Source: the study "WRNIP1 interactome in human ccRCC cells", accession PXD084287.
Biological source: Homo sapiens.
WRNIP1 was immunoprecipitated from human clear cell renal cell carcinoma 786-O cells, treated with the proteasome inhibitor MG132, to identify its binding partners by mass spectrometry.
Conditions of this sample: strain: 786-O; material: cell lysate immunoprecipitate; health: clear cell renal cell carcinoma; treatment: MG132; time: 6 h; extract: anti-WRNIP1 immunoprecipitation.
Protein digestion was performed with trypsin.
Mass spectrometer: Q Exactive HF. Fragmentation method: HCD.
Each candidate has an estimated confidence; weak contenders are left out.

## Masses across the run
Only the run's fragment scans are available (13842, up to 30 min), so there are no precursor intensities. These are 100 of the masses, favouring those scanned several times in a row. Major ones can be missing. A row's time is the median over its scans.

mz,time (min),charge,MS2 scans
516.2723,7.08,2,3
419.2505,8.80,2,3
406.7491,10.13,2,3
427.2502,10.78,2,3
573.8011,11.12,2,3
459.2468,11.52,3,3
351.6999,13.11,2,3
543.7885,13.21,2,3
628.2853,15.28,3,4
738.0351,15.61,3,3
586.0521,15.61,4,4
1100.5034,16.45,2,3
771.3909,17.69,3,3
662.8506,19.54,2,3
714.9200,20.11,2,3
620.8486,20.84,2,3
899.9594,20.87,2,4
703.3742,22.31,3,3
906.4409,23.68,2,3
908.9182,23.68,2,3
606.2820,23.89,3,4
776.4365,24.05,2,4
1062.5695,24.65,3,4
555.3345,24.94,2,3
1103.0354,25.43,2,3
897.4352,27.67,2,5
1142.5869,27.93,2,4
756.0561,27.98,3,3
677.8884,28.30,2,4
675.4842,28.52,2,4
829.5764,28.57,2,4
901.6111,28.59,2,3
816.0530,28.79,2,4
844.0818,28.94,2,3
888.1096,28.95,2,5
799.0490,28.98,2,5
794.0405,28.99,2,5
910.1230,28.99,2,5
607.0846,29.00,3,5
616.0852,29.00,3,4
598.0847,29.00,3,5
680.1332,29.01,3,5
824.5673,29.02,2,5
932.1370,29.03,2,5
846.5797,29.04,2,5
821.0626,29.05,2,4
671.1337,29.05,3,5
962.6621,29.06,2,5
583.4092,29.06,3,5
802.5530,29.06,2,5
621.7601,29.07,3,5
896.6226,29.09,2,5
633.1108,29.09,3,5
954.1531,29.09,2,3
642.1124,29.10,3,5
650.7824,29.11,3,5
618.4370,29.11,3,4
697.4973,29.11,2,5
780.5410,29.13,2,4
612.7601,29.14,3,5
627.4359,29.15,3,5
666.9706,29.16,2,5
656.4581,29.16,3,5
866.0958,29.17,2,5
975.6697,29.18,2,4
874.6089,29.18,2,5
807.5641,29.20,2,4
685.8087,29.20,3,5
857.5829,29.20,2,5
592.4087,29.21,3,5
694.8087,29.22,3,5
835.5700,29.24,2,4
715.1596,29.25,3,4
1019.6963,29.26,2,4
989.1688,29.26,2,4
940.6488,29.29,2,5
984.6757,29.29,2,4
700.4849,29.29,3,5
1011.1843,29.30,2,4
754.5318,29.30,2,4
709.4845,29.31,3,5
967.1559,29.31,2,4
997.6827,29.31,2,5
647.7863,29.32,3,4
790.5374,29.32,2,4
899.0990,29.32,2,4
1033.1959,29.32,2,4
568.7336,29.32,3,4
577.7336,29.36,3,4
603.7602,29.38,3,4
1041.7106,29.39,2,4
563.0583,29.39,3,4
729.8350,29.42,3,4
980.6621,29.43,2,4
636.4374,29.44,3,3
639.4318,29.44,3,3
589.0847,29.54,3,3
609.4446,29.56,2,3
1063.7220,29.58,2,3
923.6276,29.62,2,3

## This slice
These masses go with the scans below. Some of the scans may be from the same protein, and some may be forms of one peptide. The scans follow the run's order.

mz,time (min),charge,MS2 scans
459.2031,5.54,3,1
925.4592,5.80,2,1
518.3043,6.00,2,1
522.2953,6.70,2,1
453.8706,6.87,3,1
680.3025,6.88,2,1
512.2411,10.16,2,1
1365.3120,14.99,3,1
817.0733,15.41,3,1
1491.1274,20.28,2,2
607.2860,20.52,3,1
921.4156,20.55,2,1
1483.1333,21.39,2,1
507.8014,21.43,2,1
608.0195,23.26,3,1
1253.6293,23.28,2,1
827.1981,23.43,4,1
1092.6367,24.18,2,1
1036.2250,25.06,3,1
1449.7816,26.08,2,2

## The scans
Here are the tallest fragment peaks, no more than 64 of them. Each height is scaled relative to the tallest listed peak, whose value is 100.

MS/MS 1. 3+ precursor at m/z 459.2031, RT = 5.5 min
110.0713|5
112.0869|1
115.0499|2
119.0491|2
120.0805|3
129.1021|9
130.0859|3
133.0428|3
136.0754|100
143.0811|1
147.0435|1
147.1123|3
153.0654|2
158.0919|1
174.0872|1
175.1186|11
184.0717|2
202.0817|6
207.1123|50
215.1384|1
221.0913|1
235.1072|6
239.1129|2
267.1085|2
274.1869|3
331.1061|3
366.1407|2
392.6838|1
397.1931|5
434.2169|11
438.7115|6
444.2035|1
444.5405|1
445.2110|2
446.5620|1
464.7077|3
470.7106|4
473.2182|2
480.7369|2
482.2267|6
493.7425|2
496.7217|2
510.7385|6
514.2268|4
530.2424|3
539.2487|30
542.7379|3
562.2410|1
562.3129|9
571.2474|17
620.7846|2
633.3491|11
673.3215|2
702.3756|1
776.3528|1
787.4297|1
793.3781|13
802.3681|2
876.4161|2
Fragment matches: 175.1186 y(1); 274.1869 y(2); 434.2169 y(3); 562.3129 y(4); 633.3491 y(5); 793.3781 y(6); 397.1931 y(6)++; 470.7106 y(7)++; 514.2268 y(8)++; 542.7379 y(9)++; 571.2474 y(10)++; 235.1072 b(2); 158.0919 y(1)-NH3; 776.3528 y(6)-NH3; 876.4161 y(7)-CH4SO; 438.7115 y(7)-CH4SO++; 482.2267 y(8)-CH4SO++; 510.7385 y(9)-CH4SO++; 539.2487 y(10)-CH4SO++; 562.2410 y(10)-H2O++; 207.1123 a(2); 115.0499 int(GG); 184.0717 int(GGS-H2O); 202.0817 int(GGS); 221.0913 int(YG); 112.0869 imm. R-NH3; 133.0428 imm. C(cam); 136.0754 imm. Y
Putative IDs:
1) AYGGSM[Oxidation]C[Carbamidomethyl]AKC[Carbamidomethyl]VR - 99%
Source protein: Large ribosomal subunit protein eL34 (RPL34, P49207)

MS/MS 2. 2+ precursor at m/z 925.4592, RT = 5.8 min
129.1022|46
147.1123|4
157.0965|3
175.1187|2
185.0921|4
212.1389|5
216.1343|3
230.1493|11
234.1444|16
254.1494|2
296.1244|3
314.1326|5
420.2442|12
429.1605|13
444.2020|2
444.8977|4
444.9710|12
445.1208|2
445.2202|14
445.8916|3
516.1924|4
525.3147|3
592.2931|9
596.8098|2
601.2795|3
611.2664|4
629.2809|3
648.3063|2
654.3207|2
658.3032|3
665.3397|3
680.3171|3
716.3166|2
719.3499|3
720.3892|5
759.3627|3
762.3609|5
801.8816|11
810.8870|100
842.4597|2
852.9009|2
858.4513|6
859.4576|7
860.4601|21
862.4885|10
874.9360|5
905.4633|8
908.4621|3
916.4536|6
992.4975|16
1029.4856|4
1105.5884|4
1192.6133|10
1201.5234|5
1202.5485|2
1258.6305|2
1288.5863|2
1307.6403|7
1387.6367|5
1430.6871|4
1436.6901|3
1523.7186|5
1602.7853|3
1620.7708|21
Fragment matches: 147.1123 y(1); 234.1444 y(2); 420.2442 y(4); 592.2931 y(6); 720.3892 y(7); 905.4633 y(9); 992.4975 y(10); 1105.5884 y(11); 1192.6133 y(12); 596.8098 y(12)++; 1307.6403 y(13); 654.3207 y(13)++; 1436.6901 y(14); 1523.7186 y(15); 762.3609 y(15)++; 1620.7708 y(16); 810.8870 y(16)++; 874.9360 y(17)++; 230.1493 b(2); 658.3032 b(6); 1258.6305 b(12); 1430.6871 b(14); 759.3627 b(15)++; 129.1022 y(1)-H2O; 216.1343 y(2)-H2O; 801.8816 y(16)-H2O++; 212.1389 b(2)-H2O; 916.4536 precursor-H2O++; 157.0965 int(PS-CO); 185.0921 int(PS); 296.1244 int(PSE-H2O); 314.1326 int(PSE); 429.1605 int(PSED); 516.1924 int(PSEDS); 629.2809 int(PSEDSL)
Putative IDs:
1) TKPSEDSLSGQKGDSVSK - 99%
Source protein: RNA-binding protein FXR2 (FXR2, P51116)

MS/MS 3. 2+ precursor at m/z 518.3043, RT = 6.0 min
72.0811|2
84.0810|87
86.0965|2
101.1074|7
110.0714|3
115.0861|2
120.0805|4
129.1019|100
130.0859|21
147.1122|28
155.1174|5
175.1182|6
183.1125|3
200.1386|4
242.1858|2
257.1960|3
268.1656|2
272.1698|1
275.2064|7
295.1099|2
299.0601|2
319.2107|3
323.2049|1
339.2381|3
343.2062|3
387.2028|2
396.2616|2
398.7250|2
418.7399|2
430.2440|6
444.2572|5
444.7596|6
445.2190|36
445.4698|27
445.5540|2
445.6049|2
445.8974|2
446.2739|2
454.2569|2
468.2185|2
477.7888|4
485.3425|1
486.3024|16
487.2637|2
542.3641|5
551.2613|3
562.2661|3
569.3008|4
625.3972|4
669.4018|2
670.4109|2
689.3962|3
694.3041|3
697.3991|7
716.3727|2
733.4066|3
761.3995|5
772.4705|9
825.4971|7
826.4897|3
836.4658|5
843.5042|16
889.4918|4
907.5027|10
Fragment matches: 147.1122 y(1); 275.2064 y(2); 485.3425 y(4); 542.3641 y(5); 689.3962 y(6); 836.4658 y(7); 418.7399 y(7)++; 907.5027 y(8); 454.2569 y(8)++; 200.1386 b(2); 551.2613 b(5); 761.3995 b(7); 889.4918 b(8); 129.1019 y(1)-H2O; 130.0859 y(1)-NH3; 257.1960 y(2)-H2O; 625.3972 y(6)-CH4SO; 772.4705 y(7)-CH4SO; 843.5042 y(8)-CH4SO; 183.1125 b(2)-NH3; 430.2440 b(4)-CH4SO; 487.2637 b(5)-CH4SO; 697.3991 b(7)-CH4SO; 825.4971 b(8)-CH4SO; 101.1074 a(1); 319.2107 a(3); 733.4066 a(7); 486.3024 precursor-CH4SO++; 268.1656 int(GPL); 339.2381 int(PLK); 396.2616 int(GPLK); 84.0810 imm. K-NH3; 86.0965 imm. L/I; 120.0805 imm. F
Putative IDs:
1) KAFM[Oxidation]GPLKK - 99%
Source protein: Large ribosomal subunit protein uL3 (RPL3, P39023)

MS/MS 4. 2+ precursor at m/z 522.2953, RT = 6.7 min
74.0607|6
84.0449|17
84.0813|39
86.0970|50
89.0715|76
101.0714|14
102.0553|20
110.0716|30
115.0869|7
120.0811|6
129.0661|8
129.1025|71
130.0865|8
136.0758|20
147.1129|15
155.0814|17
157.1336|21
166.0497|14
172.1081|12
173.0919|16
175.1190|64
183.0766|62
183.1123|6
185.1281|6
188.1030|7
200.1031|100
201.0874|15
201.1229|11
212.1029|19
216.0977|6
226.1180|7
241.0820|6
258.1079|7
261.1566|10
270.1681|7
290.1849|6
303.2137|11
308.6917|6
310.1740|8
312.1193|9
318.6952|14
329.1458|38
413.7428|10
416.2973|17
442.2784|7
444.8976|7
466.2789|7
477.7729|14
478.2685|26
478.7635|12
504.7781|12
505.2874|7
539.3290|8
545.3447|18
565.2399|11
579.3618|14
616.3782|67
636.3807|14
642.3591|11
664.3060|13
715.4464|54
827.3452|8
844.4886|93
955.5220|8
Fragment matches: 175.1190 y(1); 303.2137 y(2); 416.2973 y(3); 545.3447 y(4); 616.3782 y(5); 308.6917 y(5)++; 715.4464 y(6); 844.4886 y(7); 200.1031 b(2); 329.1458 b(3); 413.7428 y(7)-H2O++; 955.5220 y(8)-NH3; 477.7729 y(8)-H2O++; 478.2685 y(8)-NH3++; 183.0766 b(2)-NH3; 312.1193 b(3)-NH3; 172.1081 a(2); 173.0919 int(AE-CO); 201.0874 int(AE); 258.1079 int(QE); 84.0449 imm. E-H2O; 84.0813 imm. K-NH3; 86.0970 imm. L/I; 101.0714 imm. Q; 102.0553 imm. E
Putative IDs:
1) AQEVAELKR - 99%
Source protein: pre-rRNA 2'-O-ribose RNA methyltransferase FTSJ3 (FTSJ3, Q8IY81)

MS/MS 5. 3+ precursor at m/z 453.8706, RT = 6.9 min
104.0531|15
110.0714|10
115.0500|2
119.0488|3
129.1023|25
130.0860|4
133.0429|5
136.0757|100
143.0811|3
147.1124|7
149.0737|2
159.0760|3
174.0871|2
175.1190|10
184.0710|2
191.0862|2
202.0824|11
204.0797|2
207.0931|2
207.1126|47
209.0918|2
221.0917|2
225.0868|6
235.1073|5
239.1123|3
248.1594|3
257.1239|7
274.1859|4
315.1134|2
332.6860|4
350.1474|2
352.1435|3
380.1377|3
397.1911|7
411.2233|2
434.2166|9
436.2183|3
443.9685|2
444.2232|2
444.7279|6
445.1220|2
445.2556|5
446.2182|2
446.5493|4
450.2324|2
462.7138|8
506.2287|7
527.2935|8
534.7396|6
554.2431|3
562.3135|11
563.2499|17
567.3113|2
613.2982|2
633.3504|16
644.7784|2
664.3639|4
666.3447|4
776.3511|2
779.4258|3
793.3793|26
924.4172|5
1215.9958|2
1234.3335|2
Relative to scan 1, this peptide measures about 16.00 Da lighter. Shared peaks include scan 1's b(2), y(1), y(2), y(3), y(4), y(5), y(6) and y(6)++. Moved by the same mass, divided by the ion's charge: scan 1's y(7)++ to 462.7138, y(8)++ to 506.2287, y(9)++ to 534.7396, y(10)++ to 563.2499.
Fragment matches: 175.1190 y(1); 274.1859 y(2); 434.2166 y(3); 562.3135 y(4); 633.3504 y(5); 793.3793 y(6); 397.1911 y(6)++; 924.4172 y(7); 462.7138 y(7)++; 506.2287 y(8)++; 534.7396 y(9)++; 563.2499 y(10)++; 644.7784 y(11)++; 235.1073 b(2); 776.3511 y(6)-NH3; 554.2431 y(10)-H2O++; 207.1126 a(2); 115.0500 int(GG); 184.0710 int(GGS-H2O); 202.0824 int(GGS); 221.0917 int(YG); 104.0531 imm. M; 133.0429 imm. C(cam); 136.0757 imm. Y
Putative IDs:
1) AYGGSMC[Carbamidomethyl]AKC[Carbamidomethyl]VR - 99%
Source protein: Large ribosomal subunit protein eL34 (RPL34, P49207)

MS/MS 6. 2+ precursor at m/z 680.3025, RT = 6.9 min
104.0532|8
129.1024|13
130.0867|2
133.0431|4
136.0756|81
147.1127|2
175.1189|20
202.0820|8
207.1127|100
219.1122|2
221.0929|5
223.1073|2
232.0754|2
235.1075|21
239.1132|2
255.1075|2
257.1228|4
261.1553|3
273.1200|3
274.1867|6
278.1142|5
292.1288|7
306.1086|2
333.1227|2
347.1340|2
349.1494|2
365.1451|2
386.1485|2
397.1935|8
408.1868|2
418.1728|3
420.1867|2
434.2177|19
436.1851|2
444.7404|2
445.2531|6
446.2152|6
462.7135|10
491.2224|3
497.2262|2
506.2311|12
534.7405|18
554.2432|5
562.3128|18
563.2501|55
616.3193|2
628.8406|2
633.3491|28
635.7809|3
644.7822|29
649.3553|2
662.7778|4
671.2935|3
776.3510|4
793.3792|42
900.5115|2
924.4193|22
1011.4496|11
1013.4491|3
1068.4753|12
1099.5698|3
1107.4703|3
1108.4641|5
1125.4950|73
The same neutral mass as scan 5, at another charge and at about the same time. Recurring here: scan 5's y(6), y(6)++, y(7), y(7)++, y(8)++, y(9)++, y(10)++ and y(11)++.
Fragment matches: 175.1189 y(1); 274.1867 y(2); 434.2177 y(3); 562.3128 y(4); 633.3491 y(5); 793.3792 y(6); 397.1935 y(6)++; 924.4193 y(7); 462.7135 y(7)++; 1011.4496 y(8); 506.2311 y(8)++; 1068.4753 y(9); 534.7405 y(9)++; 1125.4950 y(10); 563.2501 y(10)++; 644.7822 y(11)++; 235.1075 b(2); 292.1288 b(3); 349.1494 b(4); 436.1851 b(5); 616.3193 y(5)-NH3; 776.3510 y(6)-NH3; 497.2262 y(8)-H2O++; 1108.4641 y(10)-NH3; 554.2432 y(10)-H2O++; 635.7809 y(11)-H2O++; 418.1728 b(5)-H2O; 207.1127 a(2); 408.1868 a(5); 671.2935 precursor-H2O++; 202.0820 int(GGS); 221.0929 int(YG); 232.0754 int(C[Carbamidomethyl]A); 278.1142 int(YGG); 333.1227 int(GGSM); 365.1451 int(YGGS); 104.0532 imm. M; 133.0431 imm. C(cam); 136.0756 imm. Y
Putative IDs:
1) AYGGSMC[Carbamidomethyl]AKC[Carbamidomethyl]VR - 99%
Source protein: Large ribosomal subunit protein eL34 (RPL34, P49207)

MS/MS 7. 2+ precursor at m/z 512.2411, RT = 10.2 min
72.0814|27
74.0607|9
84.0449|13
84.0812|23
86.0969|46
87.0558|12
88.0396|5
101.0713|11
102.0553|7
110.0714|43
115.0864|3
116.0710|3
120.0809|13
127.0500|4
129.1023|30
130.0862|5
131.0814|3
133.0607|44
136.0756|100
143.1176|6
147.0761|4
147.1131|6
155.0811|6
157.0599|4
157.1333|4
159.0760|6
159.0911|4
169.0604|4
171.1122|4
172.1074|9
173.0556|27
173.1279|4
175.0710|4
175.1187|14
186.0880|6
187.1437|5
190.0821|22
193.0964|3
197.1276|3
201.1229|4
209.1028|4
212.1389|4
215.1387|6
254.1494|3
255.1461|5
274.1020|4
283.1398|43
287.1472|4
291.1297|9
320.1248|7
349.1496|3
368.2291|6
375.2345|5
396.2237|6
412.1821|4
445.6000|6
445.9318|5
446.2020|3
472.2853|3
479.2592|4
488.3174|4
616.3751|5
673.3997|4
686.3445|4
Fragment matches: -
Putative IDs: none found

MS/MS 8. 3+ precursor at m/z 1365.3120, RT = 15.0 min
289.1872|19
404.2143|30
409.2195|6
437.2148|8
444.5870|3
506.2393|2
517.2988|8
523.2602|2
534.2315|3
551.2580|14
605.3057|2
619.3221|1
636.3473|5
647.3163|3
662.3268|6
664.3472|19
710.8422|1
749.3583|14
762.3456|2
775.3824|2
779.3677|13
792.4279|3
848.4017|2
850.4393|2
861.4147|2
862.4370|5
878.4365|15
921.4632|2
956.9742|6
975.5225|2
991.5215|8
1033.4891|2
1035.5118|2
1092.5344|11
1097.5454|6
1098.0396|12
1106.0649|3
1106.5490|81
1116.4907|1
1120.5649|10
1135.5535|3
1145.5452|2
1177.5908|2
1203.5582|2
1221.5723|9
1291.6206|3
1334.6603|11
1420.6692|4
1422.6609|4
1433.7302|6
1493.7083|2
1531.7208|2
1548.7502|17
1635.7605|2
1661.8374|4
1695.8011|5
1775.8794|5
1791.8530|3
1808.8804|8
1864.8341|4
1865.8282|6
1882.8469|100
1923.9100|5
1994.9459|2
Fragment matches: -
Putative IDs: unassigned

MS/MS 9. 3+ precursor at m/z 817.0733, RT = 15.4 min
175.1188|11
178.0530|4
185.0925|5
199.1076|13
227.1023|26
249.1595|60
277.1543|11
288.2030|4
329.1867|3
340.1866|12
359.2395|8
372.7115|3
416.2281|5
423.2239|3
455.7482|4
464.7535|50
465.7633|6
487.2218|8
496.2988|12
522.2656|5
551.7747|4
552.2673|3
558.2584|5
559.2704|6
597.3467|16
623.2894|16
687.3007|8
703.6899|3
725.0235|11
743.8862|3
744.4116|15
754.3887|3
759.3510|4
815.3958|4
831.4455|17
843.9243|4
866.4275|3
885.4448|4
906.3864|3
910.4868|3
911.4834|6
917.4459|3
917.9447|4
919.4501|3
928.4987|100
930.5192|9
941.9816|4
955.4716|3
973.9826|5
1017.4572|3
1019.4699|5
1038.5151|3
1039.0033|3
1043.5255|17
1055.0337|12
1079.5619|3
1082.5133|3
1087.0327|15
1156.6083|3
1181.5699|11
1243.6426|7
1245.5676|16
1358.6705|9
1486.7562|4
Fragment matches: 175.1188 y(1); 288.2030 y(2); 359.2395 y(3); 496.2988 y(4); 597.3467 y(5); 744.4116 y(6); 372.7115 y(6)++; 831.4455 y(7); 416.2281 y(7)++; 928.4987 y(8); 464.7535 y(8)++; 1043.5255 y(9); 522.2656 y(9)++; 1156.6083 y(10); 1243.6426 y(11); 1358.6705 y(12); 1486.7562 y(13); 743.8862 y(13)++; 843.9243 y(15)++; 917.4459 y(16)++; 973.9826 y(17)++; 1038.5151 y(18)++; 1087.0327 y(19)++; 725.0235 y(19)+++; 277.1543 b(2); 910.4868 y(8)-H2O; 455.7482 y(8)-H2O++; 885.4448 y(16)-CH4SO++; 941.9816 y(17)-CH4SO++; 1055.0337 y(19)-CH4SO++; 249.1595 a(2); 185.0925 int(PS); 199.1076 int(PE-CO); 227.1023 int(PE); 340.1866 int(LPE); 487.2218 int(PELM[Oxidation]); 558.2584 int(PELM[Oxidation]A); 687.3007 int(PELM[Oxidation]AE); 917.9447 y(16)++ isotope
Putative IDs:
1) YLPELM[Oxidation]AEKDSLDPSFTHALR - 99%
Source protein: KH domain-containing, RNA-binding, signal transduction-associated protein 3 (KHDRBS3, O75525)

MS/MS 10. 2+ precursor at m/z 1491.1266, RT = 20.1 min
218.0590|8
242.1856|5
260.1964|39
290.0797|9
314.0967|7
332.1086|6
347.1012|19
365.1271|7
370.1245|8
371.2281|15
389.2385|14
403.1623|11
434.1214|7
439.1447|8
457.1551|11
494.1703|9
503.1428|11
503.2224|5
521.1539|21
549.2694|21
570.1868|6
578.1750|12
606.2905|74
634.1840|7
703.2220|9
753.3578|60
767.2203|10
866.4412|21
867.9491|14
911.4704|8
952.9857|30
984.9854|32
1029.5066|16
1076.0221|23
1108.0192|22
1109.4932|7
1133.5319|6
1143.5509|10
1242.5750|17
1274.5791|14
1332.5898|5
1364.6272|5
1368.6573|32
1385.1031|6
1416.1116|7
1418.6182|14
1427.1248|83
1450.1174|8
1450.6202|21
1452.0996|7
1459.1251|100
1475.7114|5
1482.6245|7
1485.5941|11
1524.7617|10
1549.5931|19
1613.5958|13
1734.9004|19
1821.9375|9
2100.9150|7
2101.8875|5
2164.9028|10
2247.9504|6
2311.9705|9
Fragment matches: 260.1964 y(2); 389.2385 y(3); 549.2694 y(4); 606.2905 y(5); 753.3578 y(6); 866.4412 y(7); 1029.5066 y(8); 1143.5509 y(9); 1368.6573 y(11); 1524.7617 y(12); 1734.9004 y(14); 867.9491 y(14)++; 1821.9375 y(15); 911.4704 y(15)++; 984.9854 y(16)++; 1108.0192 y(18)++; 1274.5791 y(21)++; 434.1214 b(3); 521.1539 b(4); 767.2203 b(6); 1613.5958 b(13); 242.1856 y(2)-H2O; 371.2281 y(3)-H2O; 952.9857 y(16)-CH4SO++; 1076.0221 y(18)-CH4SO++; 1242.5750 y(21)-CH4SO++; 370.1245 b(3)-CH4SO; 457.1551 b(4)-CH4SO; 503.1428 b(4)-H2O; 634.1840 b(5)-H2O; 703.2220 b(6)-CH4SO; 1549.5931 b(13)-CH4SO; 2164.9028 b(18)-CH4SO; 2311.9705 b(19)-CH4SO; 1459.1251 precursor-CH4SO++; 1482.6245 precursor-NH3++; 218.0590 int(GC[Carbamidomethyl]); 290.0797 int(C[Carbamidomethyl]E); 314.0967 int(EDS-H2O); 332.1086 int(EDS); 347.1012 int(GC[Carbamidomethyl]E); 365.1271 int(FGC[Carbamidomethyl]); 403.1623 int(C[Carbamidomethyl]EL); 494.1703 int(FGC[Carbamidomethyl]E); 503.2224 int(PQNY)
Putative IDs:
1) [Acetyl]-M[Oxidation]EDSMDMDM[Oxidation]SPLRPQNYLFGC[Carbamidomethyl]ELK - 85%
2) [Acetyl]-M[Oxidation]EDSMDM[Oxidation]DMSPLRPQNYLFGC[Carbamidomethyl]ELK - 15%
Source protein: Nucleophosmin (NPM1, P06748)

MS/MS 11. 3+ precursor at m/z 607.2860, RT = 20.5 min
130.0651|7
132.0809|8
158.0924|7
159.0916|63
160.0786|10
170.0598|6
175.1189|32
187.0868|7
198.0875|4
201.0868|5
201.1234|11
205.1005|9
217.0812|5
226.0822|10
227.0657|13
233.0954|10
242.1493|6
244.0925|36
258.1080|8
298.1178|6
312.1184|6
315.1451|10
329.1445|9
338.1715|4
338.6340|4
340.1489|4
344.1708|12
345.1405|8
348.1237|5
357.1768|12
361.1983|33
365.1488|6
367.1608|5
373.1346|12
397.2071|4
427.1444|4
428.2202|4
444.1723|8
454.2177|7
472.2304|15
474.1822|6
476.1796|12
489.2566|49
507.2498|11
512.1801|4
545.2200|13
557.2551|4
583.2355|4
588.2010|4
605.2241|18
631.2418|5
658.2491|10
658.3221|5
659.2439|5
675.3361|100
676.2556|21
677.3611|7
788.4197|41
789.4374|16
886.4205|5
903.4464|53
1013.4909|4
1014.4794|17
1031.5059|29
Fragment matches: 175.1189 y(1); 361.1983 y(2); 489.2566 y(3); 675.3361 y(4); 338.1715 y(4)++; 788.4197 y(5); 903.4464 y(6); 1031.5059 y(7); 233.0954 b(2); 348.1237 b(3); 476.1796 b(4); 605.2241 b(5); 676.2556 b(6); 158.0924 y(1)-NH3; 344.1708 y(2)-NH3; 472.2304 y(3)-NH3; 886.4205 y(6)-NH3; 1013.4909 y(7)-H2O; 1014.4794 y(7)-NH3; 507.2498 y(7)-H2O++; 588.2010 b(5)-NH3; 658.2491 b(6)-H2O; 205.1005 a(2); 201.0868 int(EA); 217.0812 int(TD); 242.1493 int(IQ); 244.0925 int(DQ); 258.1080 int(QE); 315.1451 int(WQ); 329.1445 int(QEA); 345.1405 int(TDQ); 357.1768 int(IQD); 373.1346 int(DQE); 444.1723 int(DQEA); 474.1822 int(TDQE); 159.0916 imm. W
Putative IDs:
1) MTDQEAIQDLWQWR - 99%
Source protein: Nucleophosmin (NPM1, P06748)

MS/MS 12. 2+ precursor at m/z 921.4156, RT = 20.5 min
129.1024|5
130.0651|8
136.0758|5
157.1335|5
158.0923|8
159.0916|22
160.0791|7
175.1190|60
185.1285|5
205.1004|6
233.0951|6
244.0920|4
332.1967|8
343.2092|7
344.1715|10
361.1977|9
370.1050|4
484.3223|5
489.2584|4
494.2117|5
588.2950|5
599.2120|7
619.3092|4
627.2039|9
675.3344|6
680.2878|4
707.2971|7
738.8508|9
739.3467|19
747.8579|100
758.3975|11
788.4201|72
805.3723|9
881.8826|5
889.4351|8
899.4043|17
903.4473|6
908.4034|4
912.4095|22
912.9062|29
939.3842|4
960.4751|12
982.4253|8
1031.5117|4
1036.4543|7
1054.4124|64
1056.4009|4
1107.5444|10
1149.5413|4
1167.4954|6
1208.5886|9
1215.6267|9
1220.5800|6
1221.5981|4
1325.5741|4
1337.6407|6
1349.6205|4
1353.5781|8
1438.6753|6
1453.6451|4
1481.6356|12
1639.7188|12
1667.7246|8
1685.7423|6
Against scan 11, this peptide measures about 21.98 Da heavier. Shared peaks include that scan's b(2), y(1), y(2), y(3), y(4), y(5), y(6) and y(7). Moved by the same mass: scan 11's b(3) to 370.1050, b(5) to 627.2039.
Fragment matches: 175.1190 y(1); 361.1977 y(2); 489.2584 y(3); 675.3344 y(4); 788.4201 y(5); 903.4473 y(6); 1031.5117 y(7); 1215.6267 y(9); 805.3723 y(12)++; 233.0951 b(2); 370.1050 b(3); 627.2039 b(5); 939.3842 b(8); 1054.4124 b(9); 1167.4954 b(10); 1353.5781 b(11); 1481.6356 b(12); 1667.7246 b(13); 158.0923 y(1)-NH3; 344.1715 y(2)-NH3; 205.1004 a(2); 599.2120 a(5); 1325.5741 a(11); 1453.6451 a(12); 1639.7188 a(13); 912.4095 precursor-H2O++; 912.9062 precursor-NH3++; 157.1335 int(AI-CO); 185.1285 int(AI); 244.0920 int(QD); 159.0916 imm. W
Putative IDs:
1) MTDQEAIQDLWQWR with a sodium ion in place of a proton (+21.982 Da); the site is not settled - 90%
Source protein: Nucleophosmin (NPM1, P06748)

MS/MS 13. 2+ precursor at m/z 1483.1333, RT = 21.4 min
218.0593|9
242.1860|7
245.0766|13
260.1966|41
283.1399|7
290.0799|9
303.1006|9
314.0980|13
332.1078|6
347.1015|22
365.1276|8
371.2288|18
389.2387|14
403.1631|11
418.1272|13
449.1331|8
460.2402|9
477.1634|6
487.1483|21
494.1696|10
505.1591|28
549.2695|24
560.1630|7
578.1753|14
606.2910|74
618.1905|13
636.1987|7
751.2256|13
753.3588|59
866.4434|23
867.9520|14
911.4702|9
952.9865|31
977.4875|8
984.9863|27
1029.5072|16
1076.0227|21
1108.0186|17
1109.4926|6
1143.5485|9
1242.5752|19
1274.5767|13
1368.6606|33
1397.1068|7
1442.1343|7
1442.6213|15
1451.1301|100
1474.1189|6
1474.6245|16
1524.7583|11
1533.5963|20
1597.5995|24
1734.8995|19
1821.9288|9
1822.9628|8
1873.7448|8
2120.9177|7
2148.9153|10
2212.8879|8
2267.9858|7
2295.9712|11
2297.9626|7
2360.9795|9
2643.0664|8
Relative to scan 10, this peptide measures about 15.99 Da lighter. The peaks in common include that scan's y(12), y(14), y(14)++, y(15), y(15)++, y(16)++, y(18)++ and y(21)++. Moved by the same mass: scan 10's b(3) to 418.1272, b(4) to 505.1591, b(6) to 751.2256, b(13) to 1597.5995.
Fragment matches: 260.1966 y(2); 389.2387 y(3); 549.2695 y(4); 606.2910 y(5); 753.3588 y(6); 866.4434 y(7); 1029.5072 y(8); 1143.5485 y(9); 1368.6606 y(11); 1524.7583 y(12); 1734.8995 y(14); 867.9520 y(14)++; 1821.9288 y(15); 911.4702 y(15)++; 984.9863 y(16)++; 1108.0186 y(18)++; 1274.5767 y(21)++; 303.1006 b(2); 418.1272 b(3); 505.1591 b(4); 636.1987 b(5); 751.2256 b(6); 1597.5995 b(13); 2212.8879 b(18); 242.1860 y(2)-H2O; 371.2288 y(3)-H2O; 952.9865 y(16)-CH4SO++; 1076.0227 y(18)-CH4SO++; 1242.5752 y(21)-CH4SO++; 487.1483 b(4)-H2O; 618.1905 b(5)-H2O; 1533.5963 b(13)-CH4SO; 2295.9712 b(19)-CH4SO; 477.1634 a(4); 1451.1301 precursor-CH4SO++; 1474.1189 precursor-H2O++; 1474.6245 precursor-NH3++; 218.0593 int(GC[Carbamidomethyl]); 245.0766 int(ED); 290.0799 int(C[Carbamidomethyl]E); 314.0980 int(EDS-H2O); 332.1078 int(EDS); 347.1015 int(GC[Carbamidomethyl]E); 365.1276 int(FGC[Carbamidomethyl]); 403.1631 int(C[Carbamidomethyl]EL); 449.1331 int(DSMD); 494.1696 int(FGC[Carbamidomethyl]E)
Putative IDs:
1) [Acetyl]-MEDSMDMDM[Oxidation]SPLRPQNYLFGC[Carbamidomethyl]ELK - 90%
2) [Acetyl]-MEDSMDM[Oxidation]DMSPLRPQNYLFGC[Carbamidomethyl]ELK - 5%
Source protein: Nucleophosmin (NPM1, P06748)

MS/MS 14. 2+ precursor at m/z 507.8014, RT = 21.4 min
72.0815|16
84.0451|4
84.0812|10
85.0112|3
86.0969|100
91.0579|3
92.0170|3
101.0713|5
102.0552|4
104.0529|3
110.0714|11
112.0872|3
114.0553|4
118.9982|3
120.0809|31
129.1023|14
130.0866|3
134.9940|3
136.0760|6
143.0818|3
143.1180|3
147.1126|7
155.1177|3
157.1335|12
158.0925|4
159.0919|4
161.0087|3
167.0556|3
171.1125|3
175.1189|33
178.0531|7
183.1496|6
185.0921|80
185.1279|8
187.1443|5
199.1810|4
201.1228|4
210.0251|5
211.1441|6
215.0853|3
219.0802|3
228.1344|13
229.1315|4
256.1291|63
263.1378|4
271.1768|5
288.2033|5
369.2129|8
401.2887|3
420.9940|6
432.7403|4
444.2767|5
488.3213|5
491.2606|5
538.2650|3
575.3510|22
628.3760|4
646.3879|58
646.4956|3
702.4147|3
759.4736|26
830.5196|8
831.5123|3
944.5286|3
Fragment matches: 175.1189 y(1); 288.2033 y(2); 401.2887 y(3); 488.3213 y(4); 575.3510 y(5); 646.3879 y(6); 759.4736 y(7); 114.0553 b(1); 185.0921 b(2); 256.1291 b(3); 369.2129 b(4); 158.0925 y(1)-NH3; 271.1768 y(2)-NH3; 628.3760 y(6)-H2O; 228.1344 a(3); 143.0818 int(AA); 157.1335 int(AI-CO); 185.1279 int(AI); 201.1228 int(SL); 86.0969 imm. L/I; 112.0872 imm. R-NH3
Putative IDs:
1) [Acetyl]-AAAIASSLIR - 99%
Source protein: Fibroblast growth factor 12 (FGF12, P61328) (or a close relative)

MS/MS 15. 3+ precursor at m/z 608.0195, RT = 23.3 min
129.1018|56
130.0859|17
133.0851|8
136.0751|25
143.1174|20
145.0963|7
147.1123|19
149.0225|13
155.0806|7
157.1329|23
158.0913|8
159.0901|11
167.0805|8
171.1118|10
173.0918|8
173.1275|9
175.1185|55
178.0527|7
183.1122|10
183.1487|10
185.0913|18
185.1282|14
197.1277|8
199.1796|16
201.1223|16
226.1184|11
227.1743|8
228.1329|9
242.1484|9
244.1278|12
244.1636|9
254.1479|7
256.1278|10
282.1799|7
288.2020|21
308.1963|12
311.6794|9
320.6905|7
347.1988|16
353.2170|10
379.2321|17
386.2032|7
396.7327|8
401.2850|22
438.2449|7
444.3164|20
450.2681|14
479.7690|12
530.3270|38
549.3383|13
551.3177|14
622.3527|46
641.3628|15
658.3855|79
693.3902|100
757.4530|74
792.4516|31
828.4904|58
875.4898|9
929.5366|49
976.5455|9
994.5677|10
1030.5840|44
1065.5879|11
Fragment matches: 175.1185 y(1); 288.2020 y(2); 401.2850 y(3); 530.3270 y(4); 658.3855 y(5); 757.4530 y(6); 379.2321 y(6)++; 828.4904 y(7); 929.5366 y(8); 1030.5840 y(9); 244.1278 b(2); 551.3177 b(5); 622.3527 b(6); 311.6794 b(6)++; 693.3902 b(7); 347.1988 b(7)++; 792.4516 b(8); 396.7327 b(8)++; 1065.5879 b(11); 158.0913 y(1)-NH3; 641.3628 y(5)-NH3; 320.6905 y(5)-H2O++; 226.1184 b(2)-H2O; 875.4898 b(9)-H2O; 976.5455 b(10)-H2O; 143.1174 int(AV-CO); 145.0963 int(TA-CO); 155.0806 int(TA-H2O); 157.1329 int(LA-CO); 171.1118 int(AV); 173.0918 int(TA); 173.1275 int(VT-CO); 183.1122 int(VT-H2O); 185.1282 int(LA); 199.1796 int(LL-CO); 201.1223 int(VT); 227.1743 int(LL); 228.1329 int(VQ); 242.1484 int(AAV); 282.1799 int(PLA); 308.1963 int(PPL); 353.2170 int(PLAA); 450.2681 int(PPLAA); 549.3383 int(PPLAAV)
Putative IDs:
1) KDPPLAAVTTAVQELLR - 99%
Source protein: Superkiller complex protein 2 (SKIC2, Q15477)

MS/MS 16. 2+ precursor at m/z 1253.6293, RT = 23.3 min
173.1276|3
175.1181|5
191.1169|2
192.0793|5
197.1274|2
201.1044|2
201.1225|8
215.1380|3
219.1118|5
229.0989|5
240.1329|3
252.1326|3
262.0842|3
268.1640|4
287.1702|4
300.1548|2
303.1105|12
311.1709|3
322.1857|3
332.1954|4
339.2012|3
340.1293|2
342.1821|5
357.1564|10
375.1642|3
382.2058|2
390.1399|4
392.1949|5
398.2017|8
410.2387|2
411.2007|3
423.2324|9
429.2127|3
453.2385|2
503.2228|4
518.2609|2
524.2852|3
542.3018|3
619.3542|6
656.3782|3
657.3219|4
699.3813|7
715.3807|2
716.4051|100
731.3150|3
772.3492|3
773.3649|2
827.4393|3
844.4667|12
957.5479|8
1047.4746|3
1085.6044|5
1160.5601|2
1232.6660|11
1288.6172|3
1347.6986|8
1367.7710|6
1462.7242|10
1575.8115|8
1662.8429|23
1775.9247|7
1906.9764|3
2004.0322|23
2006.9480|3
Fragment matches: 175.1181 y(1); 322.1857 y(2); 423.2324 y(3); 619.3542 y(5); 716.4051 y(6); 844.4667 y(7); 957.5479 y(8); 1085.6044 y(9); 1232.6660 y(10); 1347.6986 y(11); 1462.7242 y(12); 1575.8115 y(13); 1662.8429 y(14); 1775.9247 y(15); 1906.9764 y(16); 2004.0322 y(17); 201.1225 b(2); 375.1642 b(3); 503.2228 b(4); 731.3150 b(6); 699.3813 y(6)-NH3; 827.4393 y(7)-NH3; 357.1564 b(3)-H2O; 173.1276 a(2); 197.1274 int(PV); 201.1044 int(PM-CO); 229.0989 int(PM); 262.0842 int(SC[Propionamide]); 303.1105 int(C[Propionamide]Q); 339.2012 int(LQP); 342.1821 int(PML); 390.1399 int(SC[Propionamide]Q); 429.2127 int(PMLS); 542.3018 int(PMLSL); 657.3219 int(PMLSLD)
Putative IDs:
1) LSC[Propionamide]QPMLSLDDFQLQPPVTFR - 90%
Source protein: Nucleoplasmin-3 (NPM3, O75607)

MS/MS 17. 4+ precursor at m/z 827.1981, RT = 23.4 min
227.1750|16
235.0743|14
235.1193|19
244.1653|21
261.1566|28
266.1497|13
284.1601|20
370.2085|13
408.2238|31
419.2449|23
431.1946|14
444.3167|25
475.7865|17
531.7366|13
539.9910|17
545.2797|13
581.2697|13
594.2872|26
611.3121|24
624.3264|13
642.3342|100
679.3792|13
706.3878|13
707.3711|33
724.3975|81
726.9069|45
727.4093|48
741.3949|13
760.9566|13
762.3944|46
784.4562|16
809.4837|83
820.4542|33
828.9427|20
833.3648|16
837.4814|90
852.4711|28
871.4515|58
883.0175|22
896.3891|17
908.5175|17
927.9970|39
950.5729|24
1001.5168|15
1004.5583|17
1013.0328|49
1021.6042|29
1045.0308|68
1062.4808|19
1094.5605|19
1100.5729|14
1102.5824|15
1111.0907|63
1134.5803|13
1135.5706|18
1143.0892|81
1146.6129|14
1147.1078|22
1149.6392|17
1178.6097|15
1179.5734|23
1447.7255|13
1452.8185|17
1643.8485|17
Fragment matches: 261.1566 y(2); 408.2238 y(3); 545.2797 y(4); 642.3342 y(5); 852.4711 y(7); 1149.6392 y(10); 1452.8185 y(12); 726.9069 y(12)++; 871.4515 y(15)++; 927.9970 y(16)++; 1001.5168 y(17)++; 1045.0308 y(18)++; 1094.5605 y(19)++; 1143.0892 y(20)++; 762.3944 y(20)+++; 1178.6097 y(21)++; 611.3121 b(7); 724.3975 b(8); 837.4814 b(9); 950.5729 b(10); 1021.6042 b(11); 1013.0328 y(18)-CH4SO++; 1111.0907 y(20)-CH4SO++; 1134.5803 y(20)-NH3++; 1146.6129 y(21)-CH4SO++; 594.2872 b(7)-NH3; 706.3878 b(8)-H2O; 707.3711 b(8)-NH3; 820.4542 b(9)-NH3; 809.4837 a(9); 227.1750 int(IL); 235.0743 int(SM[Oxidation]); 235.1193 int(PH); 266.1497 int(PVS-H2O); 284.1601 int(PVS); 370.2085 int(NAAI); 431.1946 int(PVSM[Oxidation]); 727.4093 y(12)++ isotope; 1147.1078 y(21)-CH4SO++ isotope
Putative IDs:
1) GPVTNAAILLAPVSM[Oxidation]LSSDFRPSLPLPHFNK - 99%
Source protein: WD repeat-containing protein 18 (WDR18, Q9BV38)

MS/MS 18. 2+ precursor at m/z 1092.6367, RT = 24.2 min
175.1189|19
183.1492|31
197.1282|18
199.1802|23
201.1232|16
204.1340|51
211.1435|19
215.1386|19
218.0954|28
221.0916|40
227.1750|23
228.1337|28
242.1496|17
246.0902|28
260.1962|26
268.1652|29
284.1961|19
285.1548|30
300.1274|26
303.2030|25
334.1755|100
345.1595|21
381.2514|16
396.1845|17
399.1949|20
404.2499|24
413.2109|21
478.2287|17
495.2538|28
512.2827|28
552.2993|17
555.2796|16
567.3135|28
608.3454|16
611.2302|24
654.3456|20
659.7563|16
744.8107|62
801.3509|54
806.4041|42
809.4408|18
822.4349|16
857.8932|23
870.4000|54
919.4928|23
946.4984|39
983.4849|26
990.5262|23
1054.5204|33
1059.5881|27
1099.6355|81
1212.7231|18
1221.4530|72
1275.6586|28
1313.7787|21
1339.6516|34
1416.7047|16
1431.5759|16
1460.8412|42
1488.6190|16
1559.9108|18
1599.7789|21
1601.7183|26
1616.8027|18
Fragment matches: 260.1962 y(2); 1099.6355 y(10); 1212.7231 y(11); 1313.7787 y(12); 1460.8412 y(13); 1559.9108 y(14); 228.1337 b(2); 285.1548 b(3); 413.2109 b(4); 512.2827 b(5); 396.1845 b(4)-NH3; 495.2538 b(5)-NH3; 608.3454 b(6)-NH3; 555.2796 int(PLTDQ); 654.3456 int(PLTDQV)
Putative IDs:
1) LNGQVLVFTLPLTDQVSVIK - 99%
Source protein: Splicing factor 3A subunit 1 (SF3A1, Q15459)

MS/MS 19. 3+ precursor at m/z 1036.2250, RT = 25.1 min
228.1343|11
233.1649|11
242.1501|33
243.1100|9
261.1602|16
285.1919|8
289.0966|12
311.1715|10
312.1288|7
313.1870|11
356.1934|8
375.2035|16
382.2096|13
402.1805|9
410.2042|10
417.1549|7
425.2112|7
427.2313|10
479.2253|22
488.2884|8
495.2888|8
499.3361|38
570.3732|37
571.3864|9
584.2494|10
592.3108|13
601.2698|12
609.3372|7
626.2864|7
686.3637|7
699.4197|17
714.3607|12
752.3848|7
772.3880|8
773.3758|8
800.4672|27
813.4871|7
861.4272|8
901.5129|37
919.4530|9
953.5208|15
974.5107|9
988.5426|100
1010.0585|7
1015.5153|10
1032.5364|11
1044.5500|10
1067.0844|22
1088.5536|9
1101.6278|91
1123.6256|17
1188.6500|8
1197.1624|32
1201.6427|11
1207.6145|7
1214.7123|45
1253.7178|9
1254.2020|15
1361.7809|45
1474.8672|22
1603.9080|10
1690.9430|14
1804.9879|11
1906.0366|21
Fragment matches: 499.3361 y(4); 570.3732 y(5); 699.4197 y(6); 800.4672 y(7); 901.5129 y(8); 988.5426 y(9); 1101.6278 y(10); 1214.7123 y(11); 1361.7809 y(12); 1474.8672 y(13); 1603.9080 y(14); 1690.9430 y(15); 1804.9879 y(16); 1906.0366 y(17); 953.5208 y(17)++; 1010.0585 y(18)++; 1067.0844 y(19)++; 1123.6256 y(20)++; 1197.1624 y(21)++; 242.1501 b(3); 313.1870 b(4); 427.2313 b(5); 714.3607 b(7); 861.4272 b(8); 974.5107 b(9); 1088.5536 b(10); 1201.6427 b(11); 1188.6500 y(21)-NH3++; 410.2042 b(5)-NH3; 584.2494 b(6)-NH3; 285.1919 a(4); 686.3637 a(7); 228.1343 int(LN); 233.1649 int(IF-CO); 243.1100 int(GAN); 261.1602 int(IF); 289.0966 int(NC[Propionamide]); 356.1934 int(LGAN); 375.2035 int(FLN); 402.1805 int(NC[Propionamide]I); 417.1549 int(GANC[Propionamide]); 488.2884 int(IFLN)
Putative IDs:
1) ALGANC[Propionamide]IFLNITNSELFILSTTEAPVKR - 75%
Source protein: RNA-binding protein FXR2 (FXR2, P51116), if the peptide is right

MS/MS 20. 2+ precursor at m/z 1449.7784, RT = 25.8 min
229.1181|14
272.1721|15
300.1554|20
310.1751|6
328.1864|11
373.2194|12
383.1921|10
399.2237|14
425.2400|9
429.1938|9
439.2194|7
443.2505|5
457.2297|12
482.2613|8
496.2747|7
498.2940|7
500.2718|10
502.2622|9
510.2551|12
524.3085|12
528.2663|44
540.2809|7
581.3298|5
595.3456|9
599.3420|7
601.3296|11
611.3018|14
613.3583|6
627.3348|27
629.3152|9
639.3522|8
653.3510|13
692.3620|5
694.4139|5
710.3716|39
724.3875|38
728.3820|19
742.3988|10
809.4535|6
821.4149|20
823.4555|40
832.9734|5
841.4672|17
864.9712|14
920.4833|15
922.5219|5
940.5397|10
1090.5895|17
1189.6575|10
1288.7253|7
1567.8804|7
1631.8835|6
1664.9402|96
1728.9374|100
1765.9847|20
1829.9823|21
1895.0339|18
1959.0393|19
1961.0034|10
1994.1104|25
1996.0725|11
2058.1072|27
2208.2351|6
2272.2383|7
Fragment matches: 272.1721 y(2); 373.2194 y(3); 502.2622 y(4); 601.3296 y(5); 821.4149 y(7); 920.4833 y(8); 1090.5895 y(10); 1189.6575 y(11); 1288.7253 y(12); 1631.8835 y(15); 1728.9374 y(16); 864.9712 y(16)++; 1829.9823 y(17); 1959.0393 y(18); 2058.1072 y(19); 2272.2383 y(21); 229.1181 b(2); 328.1864 b(3); 457.2297 b(4); 528.2663 b(5); 627.3348 b(6); 728.3820 b(7); 841.4672 b(8); 940.5397 b(9); 1567.8804 y(15)-CH4SO; 1664.9402 y(16)-CH4SO; 832.9734 y(16)-CH4SO++; 1765.9847 y(17)-CH4SO; 1895.0339 y(18)-CH4SO; 2208.2351 y(21)-CH4SO; 310.1751 b(3)-H2O; 439.2194 b(4)-H2O; 510.2551 b(5)-H2O; 710.3716 b(7)-H2O; 823.4555 b(8)-H2O; 922.5219 b(9)-H2O; 500.2718 a(5); 599.3420 a(6); 300.1554 int(VEA); 399.2237 int(VVEA); 443.2505 int(TIVE); 540.2809 int(PPM[Oxidation]VV); 639.3522 int(PPM[Oxidation]VVV)
Putative IDs:
1) EVVEAVTIVETPPM[Oxidation]VVVGIVGYVETPR - 99%
Source protein: Large ribosomal subunit protein uL3 (RPL3, P39023)

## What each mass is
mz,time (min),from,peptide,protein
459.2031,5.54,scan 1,AYGGSM[Oxidation]C[Carbamidomethyl]AKC[Carbamidomethyl]VR,RPL34
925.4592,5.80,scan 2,TKPSEDSLSGQKGDSVSK,FXR2
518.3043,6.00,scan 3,KAFM[Oxidation]GPLKK,RPL3
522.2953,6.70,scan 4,AQEVAELKR,FTSJ3
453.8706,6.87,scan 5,AYGGSMC[Carbamidomethyl]AKC[Carbamidomethyl]VR,RPL34
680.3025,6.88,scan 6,AYGGSMC[Carbamidomethyl]AKC[Carbamidomethyl]VR,RPL34
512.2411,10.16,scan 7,not assigned,-
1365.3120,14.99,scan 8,not assigned,-
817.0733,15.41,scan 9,YLPELM[Oxidation]AEKDSLDPSFTHALR,KHDRBS3
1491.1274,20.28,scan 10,[Acetyl]-M[Oxidation]EDSMDMDM[Oxidation]SPLRPQNYLFGC[Carbamidomethyl]ELK (site uncertain),NPM1
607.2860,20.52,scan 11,MTDQEAIQDLWQWR,NPM1
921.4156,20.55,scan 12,MTDQEAIQDLWQWR with a sodium ion in place of a proton (+21.982 Da); the site is not settled,NPM1
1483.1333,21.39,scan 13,[Acetyl]-MEDSMDMDM[Oxidation]SPLRPQNYLFGC[Carbamidomethyl]ELK (site uncertain),NPM1
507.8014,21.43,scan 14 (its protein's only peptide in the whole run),[Acetyl]-AAAIASSLIR,FGF12 (or a close relative) (rests on one peptide)
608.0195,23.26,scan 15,KDPPLAAVTTAVQELLR,SKIC2
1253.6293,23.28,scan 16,LSC[Propionamide]QPMLSLDDFQLQPPVTFR,NPM3
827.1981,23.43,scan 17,GPVTNAAILLAPVSM[Oxidation]LSSDFRPSLPLPHFNK,WDR18
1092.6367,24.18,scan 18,LNGQVLVFTLPLTDQVSVIK,SF3A1
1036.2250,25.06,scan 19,ALGANC[Propionamide]IFLNITNSELFILSTTEAPVKR (uncertain),"FXR2, if the peptide is right"
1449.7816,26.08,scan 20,EVVEAVTIVETPPM[Oxidation]VVVGIVGYVETPR,RPL3

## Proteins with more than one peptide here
- Scans 3 and 20: 2 peptides of Large ribosomal subunit protein uL3 (RPL3, P39023). These scans cover residues 71-97 and 386-394 of its 403 residues.
- Scans 10, 11, 12 and 13: 2 peptides of Nucleophosmin (NPM1, P06748). These scans cover residues 1-24 and 278-291 of its 294 residues.